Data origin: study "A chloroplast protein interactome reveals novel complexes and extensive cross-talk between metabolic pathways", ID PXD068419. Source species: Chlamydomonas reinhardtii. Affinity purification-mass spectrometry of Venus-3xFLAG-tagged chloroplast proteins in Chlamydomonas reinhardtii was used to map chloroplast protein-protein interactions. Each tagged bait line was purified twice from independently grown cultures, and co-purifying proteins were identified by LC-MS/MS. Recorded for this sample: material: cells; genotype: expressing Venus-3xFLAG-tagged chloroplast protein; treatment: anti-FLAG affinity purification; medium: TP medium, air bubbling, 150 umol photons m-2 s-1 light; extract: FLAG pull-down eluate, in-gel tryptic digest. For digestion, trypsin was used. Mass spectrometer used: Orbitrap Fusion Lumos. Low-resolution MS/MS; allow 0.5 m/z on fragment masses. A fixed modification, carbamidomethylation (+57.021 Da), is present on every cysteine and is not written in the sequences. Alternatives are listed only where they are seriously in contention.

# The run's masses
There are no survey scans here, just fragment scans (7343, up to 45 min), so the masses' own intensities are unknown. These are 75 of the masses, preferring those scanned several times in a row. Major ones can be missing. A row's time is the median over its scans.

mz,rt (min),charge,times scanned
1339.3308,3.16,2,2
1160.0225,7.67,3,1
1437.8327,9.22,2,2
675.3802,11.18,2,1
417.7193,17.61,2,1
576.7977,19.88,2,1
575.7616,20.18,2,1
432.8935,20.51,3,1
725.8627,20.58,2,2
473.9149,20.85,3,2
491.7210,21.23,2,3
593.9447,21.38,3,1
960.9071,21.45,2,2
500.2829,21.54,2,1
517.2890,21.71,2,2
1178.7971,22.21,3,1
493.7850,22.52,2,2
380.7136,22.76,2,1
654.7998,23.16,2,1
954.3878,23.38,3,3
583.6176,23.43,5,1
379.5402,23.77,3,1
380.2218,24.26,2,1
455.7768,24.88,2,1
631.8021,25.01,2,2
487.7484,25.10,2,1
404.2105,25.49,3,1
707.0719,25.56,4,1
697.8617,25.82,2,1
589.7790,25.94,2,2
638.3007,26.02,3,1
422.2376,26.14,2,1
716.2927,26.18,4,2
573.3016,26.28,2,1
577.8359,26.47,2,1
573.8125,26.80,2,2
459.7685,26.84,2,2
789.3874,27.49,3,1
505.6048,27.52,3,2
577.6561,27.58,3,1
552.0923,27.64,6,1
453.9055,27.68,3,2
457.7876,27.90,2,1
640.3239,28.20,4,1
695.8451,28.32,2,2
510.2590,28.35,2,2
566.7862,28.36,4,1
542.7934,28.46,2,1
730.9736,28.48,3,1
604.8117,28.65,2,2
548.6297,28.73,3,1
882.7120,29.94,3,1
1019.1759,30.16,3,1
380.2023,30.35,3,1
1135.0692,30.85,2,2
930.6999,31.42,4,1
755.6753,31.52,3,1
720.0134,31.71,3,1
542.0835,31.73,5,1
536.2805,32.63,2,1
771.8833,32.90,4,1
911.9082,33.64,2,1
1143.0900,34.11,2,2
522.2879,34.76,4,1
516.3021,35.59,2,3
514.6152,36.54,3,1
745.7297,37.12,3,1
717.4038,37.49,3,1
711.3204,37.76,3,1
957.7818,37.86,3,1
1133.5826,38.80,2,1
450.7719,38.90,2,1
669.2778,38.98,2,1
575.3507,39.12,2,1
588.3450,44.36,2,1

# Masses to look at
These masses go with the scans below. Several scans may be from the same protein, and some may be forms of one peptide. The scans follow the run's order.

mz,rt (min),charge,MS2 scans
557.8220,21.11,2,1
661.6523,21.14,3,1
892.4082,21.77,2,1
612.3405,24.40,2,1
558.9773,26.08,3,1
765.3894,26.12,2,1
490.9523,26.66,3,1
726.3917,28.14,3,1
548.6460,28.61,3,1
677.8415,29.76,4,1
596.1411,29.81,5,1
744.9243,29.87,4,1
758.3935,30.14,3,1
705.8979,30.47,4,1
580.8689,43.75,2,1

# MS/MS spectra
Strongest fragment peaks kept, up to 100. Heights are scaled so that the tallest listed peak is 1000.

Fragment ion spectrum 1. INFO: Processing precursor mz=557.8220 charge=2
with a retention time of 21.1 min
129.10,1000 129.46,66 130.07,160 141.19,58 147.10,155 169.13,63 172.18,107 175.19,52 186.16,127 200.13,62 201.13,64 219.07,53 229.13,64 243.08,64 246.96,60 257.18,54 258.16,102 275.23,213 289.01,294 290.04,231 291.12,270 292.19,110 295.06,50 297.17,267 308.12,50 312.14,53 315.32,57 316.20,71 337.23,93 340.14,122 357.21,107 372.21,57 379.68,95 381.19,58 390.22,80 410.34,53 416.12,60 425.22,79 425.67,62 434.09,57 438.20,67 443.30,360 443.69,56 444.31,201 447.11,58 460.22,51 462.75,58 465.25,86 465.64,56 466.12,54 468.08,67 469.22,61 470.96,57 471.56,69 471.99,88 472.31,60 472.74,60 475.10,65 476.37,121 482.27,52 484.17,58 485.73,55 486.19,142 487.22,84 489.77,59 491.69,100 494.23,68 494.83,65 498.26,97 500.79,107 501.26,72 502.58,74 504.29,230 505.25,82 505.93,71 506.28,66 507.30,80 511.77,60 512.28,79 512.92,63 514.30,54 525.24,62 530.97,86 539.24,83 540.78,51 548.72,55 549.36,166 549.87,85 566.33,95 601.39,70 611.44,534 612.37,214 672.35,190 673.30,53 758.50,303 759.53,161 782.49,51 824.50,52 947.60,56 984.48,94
Leading candidate: NGGKFPAPAKK
Probability correct: 99%
Protein: Uncharacterized protein (CHLRE_01g011000v5, A8HP90)
Assigned peaks:
  129.10 y1-18
  147.10 y1
  172.18 b2
  201.13 a3
  229.13 b3
  257.18 y2-18
  258.16 y2-17 or y5^2
  275.23 y2
  340.14 b4-17
  357.21 b4
  379.68 y7^2
  443.30 y4
  486.19 b5-18
  500.79 y10^2
  504.29 b5
  505.25 b5+i
  514.30 y5
  601.39 b6
  611.44 y6
  612.37 y6+i
  672.35 b7
  673.30 b7+i
  758.50 y7
  759.53 y7+i

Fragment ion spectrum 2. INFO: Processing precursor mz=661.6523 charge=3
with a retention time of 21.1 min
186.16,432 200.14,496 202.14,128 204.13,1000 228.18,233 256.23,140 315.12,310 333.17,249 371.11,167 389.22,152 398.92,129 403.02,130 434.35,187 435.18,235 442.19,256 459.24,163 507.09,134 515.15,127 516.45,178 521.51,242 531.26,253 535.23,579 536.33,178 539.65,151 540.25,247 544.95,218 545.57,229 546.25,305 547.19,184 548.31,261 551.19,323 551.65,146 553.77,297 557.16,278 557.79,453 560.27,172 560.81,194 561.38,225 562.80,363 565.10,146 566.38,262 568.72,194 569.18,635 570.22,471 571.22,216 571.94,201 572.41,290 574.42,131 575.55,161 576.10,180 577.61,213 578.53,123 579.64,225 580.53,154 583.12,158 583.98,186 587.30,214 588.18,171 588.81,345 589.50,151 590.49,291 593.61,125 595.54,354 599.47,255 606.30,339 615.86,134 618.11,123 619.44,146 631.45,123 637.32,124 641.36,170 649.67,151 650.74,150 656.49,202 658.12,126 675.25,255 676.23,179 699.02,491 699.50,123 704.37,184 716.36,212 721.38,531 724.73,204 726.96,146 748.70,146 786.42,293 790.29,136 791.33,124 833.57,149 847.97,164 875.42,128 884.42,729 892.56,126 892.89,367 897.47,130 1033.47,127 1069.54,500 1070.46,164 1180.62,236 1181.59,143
Leading candidate: AKANSDAQQGKYDATTEGK
Probability correct: 99%
Protein: Fructose-bisphosphate aldolase 1, chloroplastic (ALDCHL, Q42690)
Assigned peaks:
  186.16 y2-18
  200.14 b2
  204.13 y2
  333.17 y3
  434.35 y4
  535.23 y5 or y10^2
  551.19 b16^3
  587.30 b6
  595.54 y17^3
  599.47 y11^2
  606.30 y6
  699.02 y13^2
  721.38 y7
  786.42 b8
  884.42 y8
  892.89 y17^2
  1069.54 y10
  1070.46 y10+i

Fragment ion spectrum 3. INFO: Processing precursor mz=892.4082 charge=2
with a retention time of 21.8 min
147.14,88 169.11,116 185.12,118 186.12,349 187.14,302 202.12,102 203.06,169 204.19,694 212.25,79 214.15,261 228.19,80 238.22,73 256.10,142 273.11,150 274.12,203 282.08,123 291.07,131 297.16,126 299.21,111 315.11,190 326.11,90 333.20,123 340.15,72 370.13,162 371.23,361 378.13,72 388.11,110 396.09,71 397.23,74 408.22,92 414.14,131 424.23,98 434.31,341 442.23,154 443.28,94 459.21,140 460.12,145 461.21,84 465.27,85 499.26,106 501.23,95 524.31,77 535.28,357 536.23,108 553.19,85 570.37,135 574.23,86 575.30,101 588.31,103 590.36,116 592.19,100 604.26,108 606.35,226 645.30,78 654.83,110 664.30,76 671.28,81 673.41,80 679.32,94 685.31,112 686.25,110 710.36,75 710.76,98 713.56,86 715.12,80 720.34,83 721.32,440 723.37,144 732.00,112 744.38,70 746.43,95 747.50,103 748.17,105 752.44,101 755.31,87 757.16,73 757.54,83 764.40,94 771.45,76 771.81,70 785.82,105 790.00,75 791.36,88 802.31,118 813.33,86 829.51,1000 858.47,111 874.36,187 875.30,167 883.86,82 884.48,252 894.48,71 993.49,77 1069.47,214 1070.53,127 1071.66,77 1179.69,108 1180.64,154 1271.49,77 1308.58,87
Against scan 2, this peptide measures about 199.13 Da lighter. Shared peaks include that scan's y2, y3, y4, y6, y7, y8 and y10. Moved by the same mass: scan 2's b6 to 388.11 (b4 here).
Leading candidate: ANSDAQQGKYDATTEGK
Probability correct: 99%
Protein: Fructose-bisphosphate aldolase 1, chloroplastic (ALDCHL, Q42690)
Assigned peaks:
  147.14 y1
  169.11 b2-17
  186.12 b2
  204.19 y2
  256.10 b3-17
  273.11 b3
  333.20 y3
  370.13 b4-18
  371.23 b4-17
  388.11 b4
  434.31 y4
  459.21 b5
  535.28 y5
  536.23 y5+i
  588.31 y6-18
  606.35 y6
  721.32 y7
  744.38 a8
  755.31 b8-17
  884.48 y8
  1069.47 y10
  1070.53 y10+i

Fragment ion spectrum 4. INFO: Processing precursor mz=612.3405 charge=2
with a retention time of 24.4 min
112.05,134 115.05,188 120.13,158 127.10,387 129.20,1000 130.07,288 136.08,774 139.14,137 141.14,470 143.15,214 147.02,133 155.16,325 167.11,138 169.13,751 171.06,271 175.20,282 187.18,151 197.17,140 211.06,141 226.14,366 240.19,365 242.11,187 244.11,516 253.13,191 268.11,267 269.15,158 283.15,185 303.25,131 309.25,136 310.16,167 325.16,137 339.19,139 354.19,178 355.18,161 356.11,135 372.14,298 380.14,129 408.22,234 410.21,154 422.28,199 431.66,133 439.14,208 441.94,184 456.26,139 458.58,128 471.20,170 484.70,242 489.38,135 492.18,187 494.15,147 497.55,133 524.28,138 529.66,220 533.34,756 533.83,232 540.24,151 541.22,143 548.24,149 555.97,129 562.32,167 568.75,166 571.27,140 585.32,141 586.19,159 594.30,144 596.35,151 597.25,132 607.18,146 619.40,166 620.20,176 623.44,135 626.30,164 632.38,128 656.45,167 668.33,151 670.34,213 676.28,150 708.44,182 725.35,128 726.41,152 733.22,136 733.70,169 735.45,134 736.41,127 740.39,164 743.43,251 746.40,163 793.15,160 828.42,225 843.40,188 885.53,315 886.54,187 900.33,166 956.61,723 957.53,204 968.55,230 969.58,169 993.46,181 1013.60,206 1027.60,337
Leading candidate: VPAAGSAANIQPK
Probability correct: 99%
Protein: Flagellar associated protein (CHLRE_02g077800v5, A0A2K3E0C1)
Assigned peaks:
  129.20 y1-18
  147.02 y1
  169.13 a2
  197.17 b2
  226.14 y2-18
  240.19 a3
  244.11 y2
  268.11 b3
  339.19 b4
  354.19 y3-18
  372.14 y3
  670.34 y6
  828.42 y8
  885.53 y9
  886.54 y9+i
  956.61 y10
  957.53 y10+i
  1027.60 y11

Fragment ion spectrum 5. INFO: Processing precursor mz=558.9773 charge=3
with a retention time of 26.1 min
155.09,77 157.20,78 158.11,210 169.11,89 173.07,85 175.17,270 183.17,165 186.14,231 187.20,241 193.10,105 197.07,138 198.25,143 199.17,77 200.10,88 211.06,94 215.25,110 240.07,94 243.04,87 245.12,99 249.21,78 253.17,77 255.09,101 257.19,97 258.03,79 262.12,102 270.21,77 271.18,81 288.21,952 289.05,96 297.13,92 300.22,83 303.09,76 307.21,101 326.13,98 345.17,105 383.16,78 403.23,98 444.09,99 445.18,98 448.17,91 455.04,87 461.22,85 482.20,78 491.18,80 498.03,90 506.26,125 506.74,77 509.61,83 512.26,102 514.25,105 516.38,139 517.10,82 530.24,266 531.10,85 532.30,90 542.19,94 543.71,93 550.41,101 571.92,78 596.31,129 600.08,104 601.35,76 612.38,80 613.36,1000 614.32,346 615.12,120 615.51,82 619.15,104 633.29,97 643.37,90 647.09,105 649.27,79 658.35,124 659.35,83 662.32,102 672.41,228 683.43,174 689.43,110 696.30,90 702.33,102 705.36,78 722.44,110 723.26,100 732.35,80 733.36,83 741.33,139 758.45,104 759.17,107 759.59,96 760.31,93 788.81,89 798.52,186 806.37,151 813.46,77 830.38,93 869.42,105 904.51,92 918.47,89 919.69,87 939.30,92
Leading candidate: GSQKEIYAGKPIDLR
Probability correct: 99%
Protein: Autolysin (P31178)
Assigned peaks:
  157.20 y1-18
  158.11 y1-17
  175.17 y1
  245.12 a3
  255.09 b3-18
  270.21 y2-18
  271.18 y2-17
  288.21 y2
  383.16 b4-18
  403.23 y3
  512.26 b5-18
  516.38 y4
  530.24 b5
  531.10 b5+i
  596.31 y5-17
  613.36 y5
  614.32 y5+i
  643.37 b6
  798.52 y7
  806.37 b7

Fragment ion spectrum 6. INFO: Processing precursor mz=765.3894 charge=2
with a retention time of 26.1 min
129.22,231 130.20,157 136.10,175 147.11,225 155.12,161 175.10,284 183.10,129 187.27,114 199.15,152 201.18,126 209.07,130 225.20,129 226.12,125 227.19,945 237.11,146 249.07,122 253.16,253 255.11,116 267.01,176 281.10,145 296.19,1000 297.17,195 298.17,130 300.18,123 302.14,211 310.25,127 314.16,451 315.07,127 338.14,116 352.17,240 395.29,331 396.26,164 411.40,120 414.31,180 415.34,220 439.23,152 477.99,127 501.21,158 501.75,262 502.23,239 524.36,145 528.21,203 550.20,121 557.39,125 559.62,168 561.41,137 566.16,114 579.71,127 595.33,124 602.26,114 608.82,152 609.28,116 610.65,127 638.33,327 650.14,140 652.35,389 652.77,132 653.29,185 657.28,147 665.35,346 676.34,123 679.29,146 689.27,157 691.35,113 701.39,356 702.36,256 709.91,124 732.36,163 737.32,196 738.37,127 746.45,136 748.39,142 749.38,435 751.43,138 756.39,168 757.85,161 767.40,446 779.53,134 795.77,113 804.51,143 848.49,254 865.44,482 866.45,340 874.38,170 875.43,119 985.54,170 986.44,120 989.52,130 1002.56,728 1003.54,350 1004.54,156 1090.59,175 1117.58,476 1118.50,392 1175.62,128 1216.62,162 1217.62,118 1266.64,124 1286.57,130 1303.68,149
Leading candidate: [Acetyl]-ALSVDHVNGREYK
Probability correct: 99%
Protein: Adenosylhomocysteinase (CHLRE_03g204250v5, A8IXE0)
Assigned peaks:
  136.10 imm(Y)
  147.11 y1
  199.15 a2
  209.07 b2-18
  227.19 b2
  296.19 b3-18
  310.25 y2
  314.16 b3
  395.29 b4-18
  439.23 y3
  501.75 y8^2
  528.21 b5
  595.33 y4
  608.82 y10^2
  652.35 y5
  665.35 b6
  746.45 b7-18
  748.39 y6-18
  749.38 y6-17
  756.39 precursor-18^2
  848.49 y7-17
  865.44 y7
  866.45 y7+i
  985.54 y8-17
  986.44 y8-17+i
  1002.56 y8
  1003.54 y8+i
  1117.58 y9
  1118.50 y9+i
  1216.62 y10
  1217.62 y10+i
  1303.68 y11

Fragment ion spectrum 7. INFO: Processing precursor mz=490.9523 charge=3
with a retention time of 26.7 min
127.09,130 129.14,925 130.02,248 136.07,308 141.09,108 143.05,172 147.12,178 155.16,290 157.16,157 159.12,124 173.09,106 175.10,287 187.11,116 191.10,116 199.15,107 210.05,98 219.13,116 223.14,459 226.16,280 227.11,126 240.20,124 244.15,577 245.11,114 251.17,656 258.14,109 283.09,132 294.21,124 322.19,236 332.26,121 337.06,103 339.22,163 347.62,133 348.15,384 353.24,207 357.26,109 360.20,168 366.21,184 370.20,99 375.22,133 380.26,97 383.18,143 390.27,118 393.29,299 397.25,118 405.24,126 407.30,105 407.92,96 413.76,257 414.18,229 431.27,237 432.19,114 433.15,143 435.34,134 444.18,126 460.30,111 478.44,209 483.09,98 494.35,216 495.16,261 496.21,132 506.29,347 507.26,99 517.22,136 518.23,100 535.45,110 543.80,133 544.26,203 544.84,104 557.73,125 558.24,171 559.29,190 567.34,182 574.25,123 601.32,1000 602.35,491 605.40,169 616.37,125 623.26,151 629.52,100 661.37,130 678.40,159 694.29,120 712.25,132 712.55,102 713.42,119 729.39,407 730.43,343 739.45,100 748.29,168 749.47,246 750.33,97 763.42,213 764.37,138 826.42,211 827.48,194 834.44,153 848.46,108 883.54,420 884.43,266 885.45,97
Leading candidate: HLDEKVAALHLPK
Probability correct: 99%
Protein: Adenosylhomocysteinase (CHLRE_03g204250v5, A8IXE0)
Assigned peaks:
  129.14 y1-18
  147.12 y1
  223.14 a2
  226.16 y2-18
  244.15 y2
  251.17 b2
  339.22 y3-18
  348.15 b3-18
  357.26 y3
  366.21 b3
  375.22 y7^2
  397.25 b7^2
  494.35 y4
  495.16 b4
  623.26 b5
  678.40 y6
  749.47 y7
  750.33 y7+i
  848.46 y8

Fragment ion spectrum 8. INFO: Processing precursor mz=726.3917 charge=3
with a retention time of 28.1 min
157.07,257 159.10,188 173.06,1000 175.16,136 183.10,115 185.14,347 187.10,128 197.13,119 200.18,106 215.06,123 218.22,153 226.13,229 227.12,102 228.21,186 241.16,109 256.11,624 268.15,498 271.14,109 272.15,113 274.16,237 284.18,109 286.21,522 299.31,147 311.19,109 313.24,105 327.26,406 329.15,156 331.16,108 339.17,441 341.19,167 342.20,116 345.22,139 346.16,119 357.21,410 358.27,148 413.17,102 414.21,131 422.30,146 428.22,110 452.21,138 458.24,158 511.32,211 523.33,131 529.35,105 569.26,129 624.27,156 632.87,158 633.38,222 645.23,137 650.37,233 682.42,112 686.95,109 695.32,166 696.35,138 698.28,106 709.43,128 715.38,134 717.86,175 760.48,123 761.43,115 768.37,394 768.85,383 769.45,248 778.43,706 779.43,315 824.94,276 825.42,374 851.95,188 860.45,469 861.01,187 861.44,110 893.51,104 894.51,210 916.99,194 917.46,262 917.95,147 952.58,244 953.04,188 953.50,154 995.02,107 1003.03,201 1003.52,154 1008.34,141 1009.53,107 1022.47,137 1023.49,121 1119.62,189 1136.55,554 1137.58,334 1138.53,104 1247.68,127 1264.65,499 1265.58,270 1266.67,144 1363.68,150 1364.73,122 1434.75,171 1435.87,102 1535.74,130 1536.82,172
Leading candidate: TATALALTAVKNEDQREFAK
Probability correct: 99%
Protein: 60S ribosomal protein L7a (CHLRE_12g529651v5, A0A2K3D4Q4)
Assigned peaks:
  173.06 b2
  183.10 y3^2
  200.18 y2-18
  218.22 y2
  256.11 b3-18
  274.16 b3
  327.26 b4-18
  345.22 b4
  458.24 b5
  511.32 b6-18
  529.35 b6
  632.87 y10^2
  650.37 y5
  682.42 y11^2
  717.86 y12^2
  768.37 y13^2
  778.43 y6
  779.43 y6+i
  825.42 y14^2
  860.45 y15^2
  893.51 y7
  916.99 y16^2
  952.58 y17^2
  1003.03 y18^2
  1022.47 y8
  1136.55 y9
  1137.58 y9+i
  1264.65 y10
  1265.58 y10+i
  1363.68 y11
  1364.73 y11+i
  1434.75 y12
  1435.87 y12+i
  1535.74 y13

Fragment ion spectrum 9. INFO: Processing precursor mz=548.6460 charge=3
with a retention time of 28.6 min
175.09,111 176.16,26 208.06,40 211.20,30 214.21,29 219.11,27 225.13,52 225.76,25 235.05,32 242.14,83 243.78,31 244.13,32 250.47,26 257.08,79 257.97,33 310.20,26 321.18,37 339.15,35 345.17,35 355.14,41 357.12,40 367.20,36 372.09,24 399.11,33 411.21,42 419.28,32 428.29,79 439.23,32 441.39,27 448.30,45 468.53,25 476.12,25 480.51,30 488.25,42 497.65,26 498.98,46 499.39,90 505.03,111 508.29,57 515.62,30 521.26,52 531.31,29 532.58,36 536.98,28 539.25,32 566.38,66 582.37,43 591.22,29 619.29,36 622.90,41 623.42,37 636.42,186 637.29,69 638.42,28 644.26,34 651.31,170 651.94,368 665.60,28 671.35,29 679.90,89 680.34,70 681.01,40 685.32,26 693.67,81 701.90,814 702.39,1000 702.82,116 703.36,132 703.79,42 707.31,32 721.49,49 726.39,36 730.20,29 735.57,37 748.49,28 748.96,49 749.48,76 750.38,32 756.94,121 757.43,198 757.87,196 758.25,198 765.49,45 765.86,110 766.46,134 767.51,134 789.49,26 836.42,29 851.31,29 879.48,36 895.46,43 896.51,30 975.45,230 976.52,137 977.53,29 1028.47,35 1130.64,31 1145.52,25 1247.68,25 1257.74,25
Leading candidate: LQTGLRPIEQYAVR
Probability correct: 99%
Protein: Uncharacterized protein (CHLRE_14g618860v5, A0A2K3CXU2)
Assigned peaks:
  175.09 y1
  225.13 b2-17
  242.14 b2
  345.17 y3
  488.25 y8^2
  505.03 b9^2
  508.29 y4
  566.38 y9^2
  619.29 y5-17
  622.90 y10^2
  636.42 y5
  637.29 y5+i
  651.31 y11^2 or b6-18
  702.39 y12^2
  756.94 y13-18^2
  765.86 y13^2
  766.46 b7
  879.48 b8
  975.45 y8
  976.52 y8+i

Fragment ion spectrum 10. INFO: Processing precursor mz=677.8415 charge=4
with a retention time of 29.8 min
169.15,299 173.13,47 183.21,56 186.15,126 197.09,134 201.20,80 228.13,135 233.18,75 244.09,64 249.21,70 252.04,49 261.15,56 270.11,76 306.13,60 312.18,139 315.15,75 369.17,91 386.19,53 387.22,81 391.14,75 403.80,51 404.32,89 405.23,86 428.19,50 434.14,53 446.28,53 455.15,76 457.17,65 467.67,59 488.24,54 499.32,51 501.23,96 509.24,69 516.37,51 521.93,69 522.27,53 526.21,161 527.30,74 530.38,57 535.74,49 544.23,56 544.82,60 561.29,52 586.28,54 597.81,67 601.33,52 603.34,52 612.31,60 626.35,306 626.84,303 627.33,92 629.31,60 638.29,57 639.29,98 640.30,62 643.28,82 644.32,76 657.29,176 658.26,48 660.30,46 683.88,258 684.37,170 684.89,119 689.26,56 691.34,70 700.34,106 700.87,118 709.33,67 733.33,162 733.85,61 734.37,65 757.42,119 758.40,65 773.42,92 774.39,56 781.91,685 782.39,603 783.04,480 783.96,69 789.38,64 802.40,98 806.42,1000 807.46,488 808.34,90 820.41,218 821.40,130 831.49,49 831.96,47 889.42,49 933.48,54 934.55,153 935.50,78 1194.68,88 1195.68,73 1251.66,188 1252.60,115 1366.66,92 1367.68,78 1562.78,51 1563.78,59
Leading candidate: LSADQAAYINVPVDGPYKPAHYRY
Probability correct: 99%
Protein: Adenosylhomocysteinase (CHLRE_03g204250v5, A8IXE0)
Assigned peaks:
  173.13 a2
  183.21 b2-18
  201.20 b2
  244.09 a3
  369.17 b4-18
  387.22 b4
  403.80 y6^2
  501.23 y3
  586.28 b6
  597.81 y9^2
  626.35 y10^2
  629.31 a7
  638.29 y4
  639.29 b7-18
  657.29 b7
  658.26 b7+i
  683.88 y11^2
  691.34 y5-18
  709.33 y5
  733.33 y12^2
  781.91 y13^2
  789.38 y6-17
  802.40 b8-18
  806.42 y6
  807.46 y6+i
  820.41 b8
  821.40 b8+i
  831.49 y14^2
  933.48 b9
  934.55 y7
  935.50 y7+i
  1194.68 y9
  1195.68 y9+i
  1251.66 y10
  1252.60 y10+i
  1366.66 y11
  1367.68 y11+i
  1562.78 y13
  1563.78 y13+i

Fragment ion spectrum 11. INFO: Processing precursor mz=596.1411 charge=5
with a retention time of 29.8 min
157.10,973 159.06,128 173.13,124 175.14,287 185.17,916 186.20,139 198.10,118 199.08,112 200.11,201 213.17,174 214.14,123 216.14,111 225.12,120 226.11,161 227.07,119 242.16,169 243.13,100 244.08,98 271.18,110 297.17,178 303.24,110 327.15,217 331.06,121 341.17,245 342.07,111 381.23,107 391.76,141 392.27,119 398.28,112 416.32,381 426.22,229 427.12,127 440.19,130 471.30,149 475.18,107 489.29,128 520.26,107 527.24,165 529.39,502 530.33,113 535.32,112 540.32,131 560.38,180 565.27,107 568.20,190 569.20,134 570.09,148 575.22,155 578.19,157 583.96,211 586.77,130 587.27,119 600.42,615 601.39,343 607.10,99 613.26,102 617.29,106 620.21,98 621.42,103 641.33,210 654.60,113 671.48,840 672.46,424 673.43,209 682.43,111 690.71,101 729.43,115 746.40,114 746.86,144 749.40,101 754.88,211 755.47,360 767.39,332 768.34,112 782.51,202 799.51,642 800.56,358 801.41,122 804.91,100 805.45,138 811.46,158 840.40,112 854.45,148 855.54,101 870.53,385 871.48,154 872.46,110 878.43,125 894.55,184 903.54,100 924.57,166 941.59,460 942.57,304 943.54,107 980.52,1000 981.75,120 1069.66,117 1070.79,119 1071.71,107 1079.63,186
Leading candidate: ALQNTVLKTWQGKPENVQAAQAALLKR
Probability correct: 99%
Protein: Fructose-bisphosphate aldolase 1, chloroplastic (ALDCHL, Q42690)
Assigned peaks:
  157.10 a2 or y1-18
  159.06 imm(W)
  175.14 y1
  185.17 b2
  303.24 y2
  398.28 y3-18
  416.32 y3
  529.39 y4
  530.33 y4+i
  600.42 y5
  671.48 y6
  672.46 y6+i
  754.88 y14^2
  782.51 y7-17
  799.51 y7
  800.56 y7+i
  870.53 y8
  871.48 y8+i
  924.57 y9-17
  941.59 y9
  942.57 y9+i
  1069.66 y10

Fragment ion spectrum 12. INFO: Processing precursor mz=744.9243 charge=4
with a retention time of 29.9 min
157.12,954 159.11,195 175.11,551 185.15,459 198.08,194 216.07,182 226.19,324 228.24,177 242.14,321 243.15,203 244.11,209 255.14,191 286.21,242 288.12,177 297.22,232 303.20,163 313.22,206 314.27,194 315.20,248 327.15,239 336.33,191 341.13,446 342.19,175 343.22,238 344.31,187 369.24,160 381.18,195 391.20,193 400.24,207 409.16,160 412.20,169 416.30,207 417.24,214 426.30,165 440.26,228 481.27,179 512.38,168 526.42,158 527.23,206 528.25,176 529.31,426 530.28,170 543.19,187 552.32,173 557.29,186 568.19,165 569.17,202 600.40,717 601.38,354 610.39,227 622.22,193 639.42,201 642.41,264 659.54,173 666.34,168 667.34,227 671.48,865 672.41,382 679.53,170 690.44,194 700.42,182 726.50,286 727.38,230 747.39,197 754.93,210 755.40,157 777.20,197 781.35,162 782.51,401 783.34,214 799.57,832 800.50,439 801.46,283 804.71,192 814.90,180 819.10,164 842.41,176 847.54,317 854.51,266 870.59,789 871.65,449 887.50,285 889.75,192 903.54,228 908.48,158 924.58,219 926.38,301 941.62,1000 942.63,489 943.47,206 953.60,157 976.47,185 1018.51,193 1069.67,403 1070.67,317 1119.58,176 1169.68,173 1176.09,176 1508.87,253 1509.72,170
Same neutral mass as scan 11, in a different charge state and at about the same time. The peaks in common include scan 11's y4, y5, y6, y7, y8, y9, y10 and y14^2.
Leading candidate: ALQNTVLKTWQGKPENVQAAQAALLKR
Probability correct: 99%
Protein: Fructose-bisphosphate aldolase 1, chloroplastic (ALDCHL, Q42690)
Assigned peaks:
  157.12 a2 or y1-18
  159.11 imm(W)
  175.11 y1
  185.15 b2
  286.21 y2-17
  303.20 y2
  313.22 b3
  336.33 y6^2
  400.24 y7^2
  416.30 y3
  512.38 y4-17
  529.31 y4
  530.28 y4+i
  600.40 y5
  601.38 y5+i
  610.39 b6-17
  671.48 y6
  672.41 y6+i
  754.93 y14^2
  782.51 y7-17
  783.34 y7-17+i
  799.57 y7
  800.50 y7+i
  819.10 y15^2
  847.54 y16^2
  870.59 y8
  871.65 y8+i
  924.58 y9-17
  941.62 y9
  942.63 y9+i
  1018.51 b18^2
  1069.67 y10
  1070.67 y10+i
  1508.87 y14
  1509.72 y14+i

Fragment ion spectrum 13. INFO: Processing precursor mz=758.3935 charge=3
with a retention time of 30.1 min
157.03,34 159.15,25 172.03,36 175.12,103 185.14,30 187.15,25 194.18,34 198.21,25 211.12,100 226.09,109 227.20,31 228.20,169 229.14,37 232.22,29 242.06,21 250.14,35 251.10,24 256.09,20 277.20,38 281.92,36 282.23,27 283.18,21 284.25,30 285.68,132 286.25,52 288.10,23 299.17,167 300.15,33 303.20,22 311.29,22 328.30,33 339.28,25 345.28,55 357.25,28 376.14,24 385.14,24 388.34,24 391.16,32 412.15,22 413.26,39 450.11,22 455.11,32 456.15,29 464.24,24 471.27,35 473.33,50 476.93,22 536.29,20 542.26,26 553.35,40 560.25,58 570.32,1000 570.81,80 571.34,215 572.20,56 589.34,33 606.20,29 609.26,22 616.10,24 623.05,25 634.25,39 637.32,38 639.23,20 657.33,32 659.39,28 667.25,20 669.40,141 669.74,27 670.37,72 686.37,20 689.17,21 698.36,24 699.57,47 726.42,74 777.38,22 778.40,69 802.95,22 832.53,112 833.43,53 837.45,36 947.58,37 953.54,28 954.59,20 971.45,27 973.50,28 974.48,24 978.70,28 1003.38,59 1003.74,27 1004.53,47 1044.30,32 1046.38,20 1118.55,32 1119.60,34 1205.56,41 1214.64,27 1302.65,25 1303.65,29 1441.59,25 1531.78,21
Leading candidate: VQAIKWTGSPSDGNYVPQLGR
Probability correct: 99%
Protein: Flagellar associated protein (CHLRE_02g077800v5, A0A2K3E0C1)
Assigned peaks:
  159.15 imm(W)
  175.12 y1
  211.12 b2-17
  228.20 b2
  232.22 y2
  285.68 y5^2
  299.17 b3
  345.28 y3
  473.33 y4
  553.35 y5-17
  570.32 y5
  669.40 y6
  726.42 b6
  802.95 b15^2
  832.53 y7
  833.43 y7+i
  953.54 b9-18
  971.45 b9
  1118.55 y10
  1205.56 y11
  1302.65 y12

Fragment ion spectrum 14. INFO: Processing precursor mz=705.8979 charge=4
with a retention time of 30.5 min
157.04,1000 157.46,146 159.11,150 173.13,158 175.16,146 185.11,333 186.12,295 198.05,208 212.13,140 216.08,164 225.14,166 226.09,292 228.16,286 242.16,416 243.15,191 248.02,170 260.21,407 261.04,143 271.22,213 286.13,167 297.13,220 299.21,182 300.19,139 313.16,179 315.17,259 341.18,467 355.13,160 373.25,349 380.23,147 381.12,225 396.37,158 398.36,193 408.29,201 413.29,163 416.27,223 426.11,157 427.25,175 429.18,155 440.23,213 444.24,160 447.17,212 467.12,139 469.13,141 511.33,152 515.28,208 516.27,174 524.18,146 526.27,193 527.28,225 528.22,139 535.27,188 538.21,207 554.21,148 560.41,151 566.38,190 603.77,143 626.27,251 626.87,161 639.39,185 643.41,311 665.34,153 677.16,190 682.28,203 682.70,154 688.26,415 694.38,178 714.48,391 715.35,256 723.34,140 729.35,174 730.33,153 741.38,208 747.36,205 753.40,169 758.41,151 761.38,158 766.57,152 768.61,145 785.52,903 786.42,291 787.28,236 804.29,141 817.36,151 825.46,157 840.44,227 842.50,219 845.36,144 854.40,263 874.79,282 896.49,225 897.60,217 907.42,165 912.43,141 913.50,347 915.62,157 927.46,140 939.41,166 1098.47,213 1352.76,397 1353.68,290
Relative to scan 12, the neutral mass is about 156.11 Da lighter. Recurring here: scan 12's b2 and b3. Moved by the same mass: that scan's y3 to 260.21 (y2 here), y4 to 373.25 (y3 here), y5 to 444.24 (y4 here), y6 to 515.28 (y5 here), y7 to 643.41 (y6 here).
Leading candidate: ALQNTVLKTWQGKPENVQAAQAALLK
Probability correct: 99%
Protein: Fructose-bisphosphate aldolase 1, chloroplastic (ALDCHL, Q42690)
Assigned peaks:
  157.04 a2
  159.11 imm(W)
  185.11 b2
  242.16 y2-18
  260.21 y2
  313.16 b3
  373.25 y3
  427.25 b4
  444.24 y4
  515.28 y5
  643.41 y6
  677.16 y13^2
  714.48 y7
  785.52 y8
  786.42 y8+i
  913.50 y9
  1352.76 y13
  1353.68 y13+i

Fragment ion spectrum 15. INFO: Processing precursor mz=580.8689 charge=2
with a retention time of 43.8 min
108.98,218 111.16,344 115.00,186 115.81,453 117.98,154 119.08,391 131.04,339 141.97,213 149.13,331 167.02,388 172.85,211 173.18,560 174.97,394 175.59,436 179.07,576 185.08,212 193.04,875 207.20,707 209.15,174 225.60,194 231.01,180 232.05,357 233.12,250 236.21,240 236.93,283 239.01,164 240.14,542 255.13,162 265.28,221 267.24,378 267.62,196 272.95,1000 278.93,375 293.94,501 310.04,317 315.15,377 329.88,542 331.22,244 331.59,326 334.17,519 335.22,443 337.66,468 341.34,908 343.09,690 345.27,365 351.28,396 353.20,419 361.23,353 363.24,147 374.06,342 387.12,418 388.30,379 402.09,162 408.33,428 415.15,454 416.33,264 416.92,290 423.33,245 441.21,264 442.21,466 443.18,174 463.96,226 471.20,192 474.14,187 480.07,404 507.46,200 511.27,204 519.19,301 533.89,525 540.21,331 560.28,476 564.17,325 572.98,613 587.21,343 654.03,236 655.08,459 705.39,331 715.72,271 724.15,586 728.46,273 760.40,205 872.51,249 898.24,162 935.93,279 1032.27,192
Leading candidate: unknown

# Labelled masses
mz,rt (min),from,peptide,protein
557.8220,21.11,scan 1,NGGKFPAPAKK,Uncharacterized protein (A8HP90)
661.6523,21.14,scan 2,AKANSDAQQGKYDATTEGK,ALDCHL
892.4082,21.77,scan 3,ANSDAQQGKYDATTEGK,ALDCHL
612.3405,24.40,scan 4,VPAAGSAANIQPK,Flagellar associated protein (A0A2K3E0C1)
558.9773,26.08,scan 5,GSQKEIYAGKPIDLR,Autolysin (P31178)
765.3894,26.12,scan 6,[Acetyl]-ALSVDHVNGREYK,Adenosylhomocysteinase (A8IXE0)
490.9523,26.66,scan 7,HLDEKVAALHLPK,Adenosylhomocysteinase (A8IXE0)
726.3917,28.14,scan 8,TATALALTAVKNEDQREFAK,60S ribosomal protein L7a (A0A2K3D4Q4)
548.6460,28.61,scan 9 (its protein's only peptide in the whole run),LQTGLRPIEQYAVR,Uncharacterized protein (A0A2K3CXU2) (rests on one peptide)
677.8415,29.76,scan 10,LSADQAAYINVPVDGPYKPAHYRY,Adenosylhomocysteinase (A8IXE0)
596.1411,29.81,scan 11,ALQNTVLKTWQGKPENVQAAQAALLKR,ALDCHL
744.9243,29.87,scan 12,ALQNTVLKTWQGKPENVQAAQAALLKR,ALDCHL
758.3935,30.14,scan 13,VQAIKWTGSPSDGNYVPQLGR,Flagellar associated protein (A0A2K3E0C1)
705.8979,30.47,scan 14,ALQNTVLKTWQGKPENVQAAQAALLK,ALDCHL
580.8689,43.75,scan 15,no label,-

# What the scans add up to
- Scans 2, 3, 11, 12 and 14: 4 peptides of Fructose-bisphosphate aldolase 1, chloroplastic (ALDCHL, Q42690). These scans cover residues 319-364 of its 377 residues.
- Scans 4 and 13: 2 peptides of Flagellar associated protein (CHLRE_02g077800v5, A0A2K3E0C1). These scans cover residues 696-716 and 747-759 of its 813 residues.
- Scans 6, 7 and 10: 3 peptides of Adenosylhomocysteinase (CHLRE_03g204250v5, A8IXE0). These scans cover residues 2-14, 440-452 and 460-483 of its 483 residues.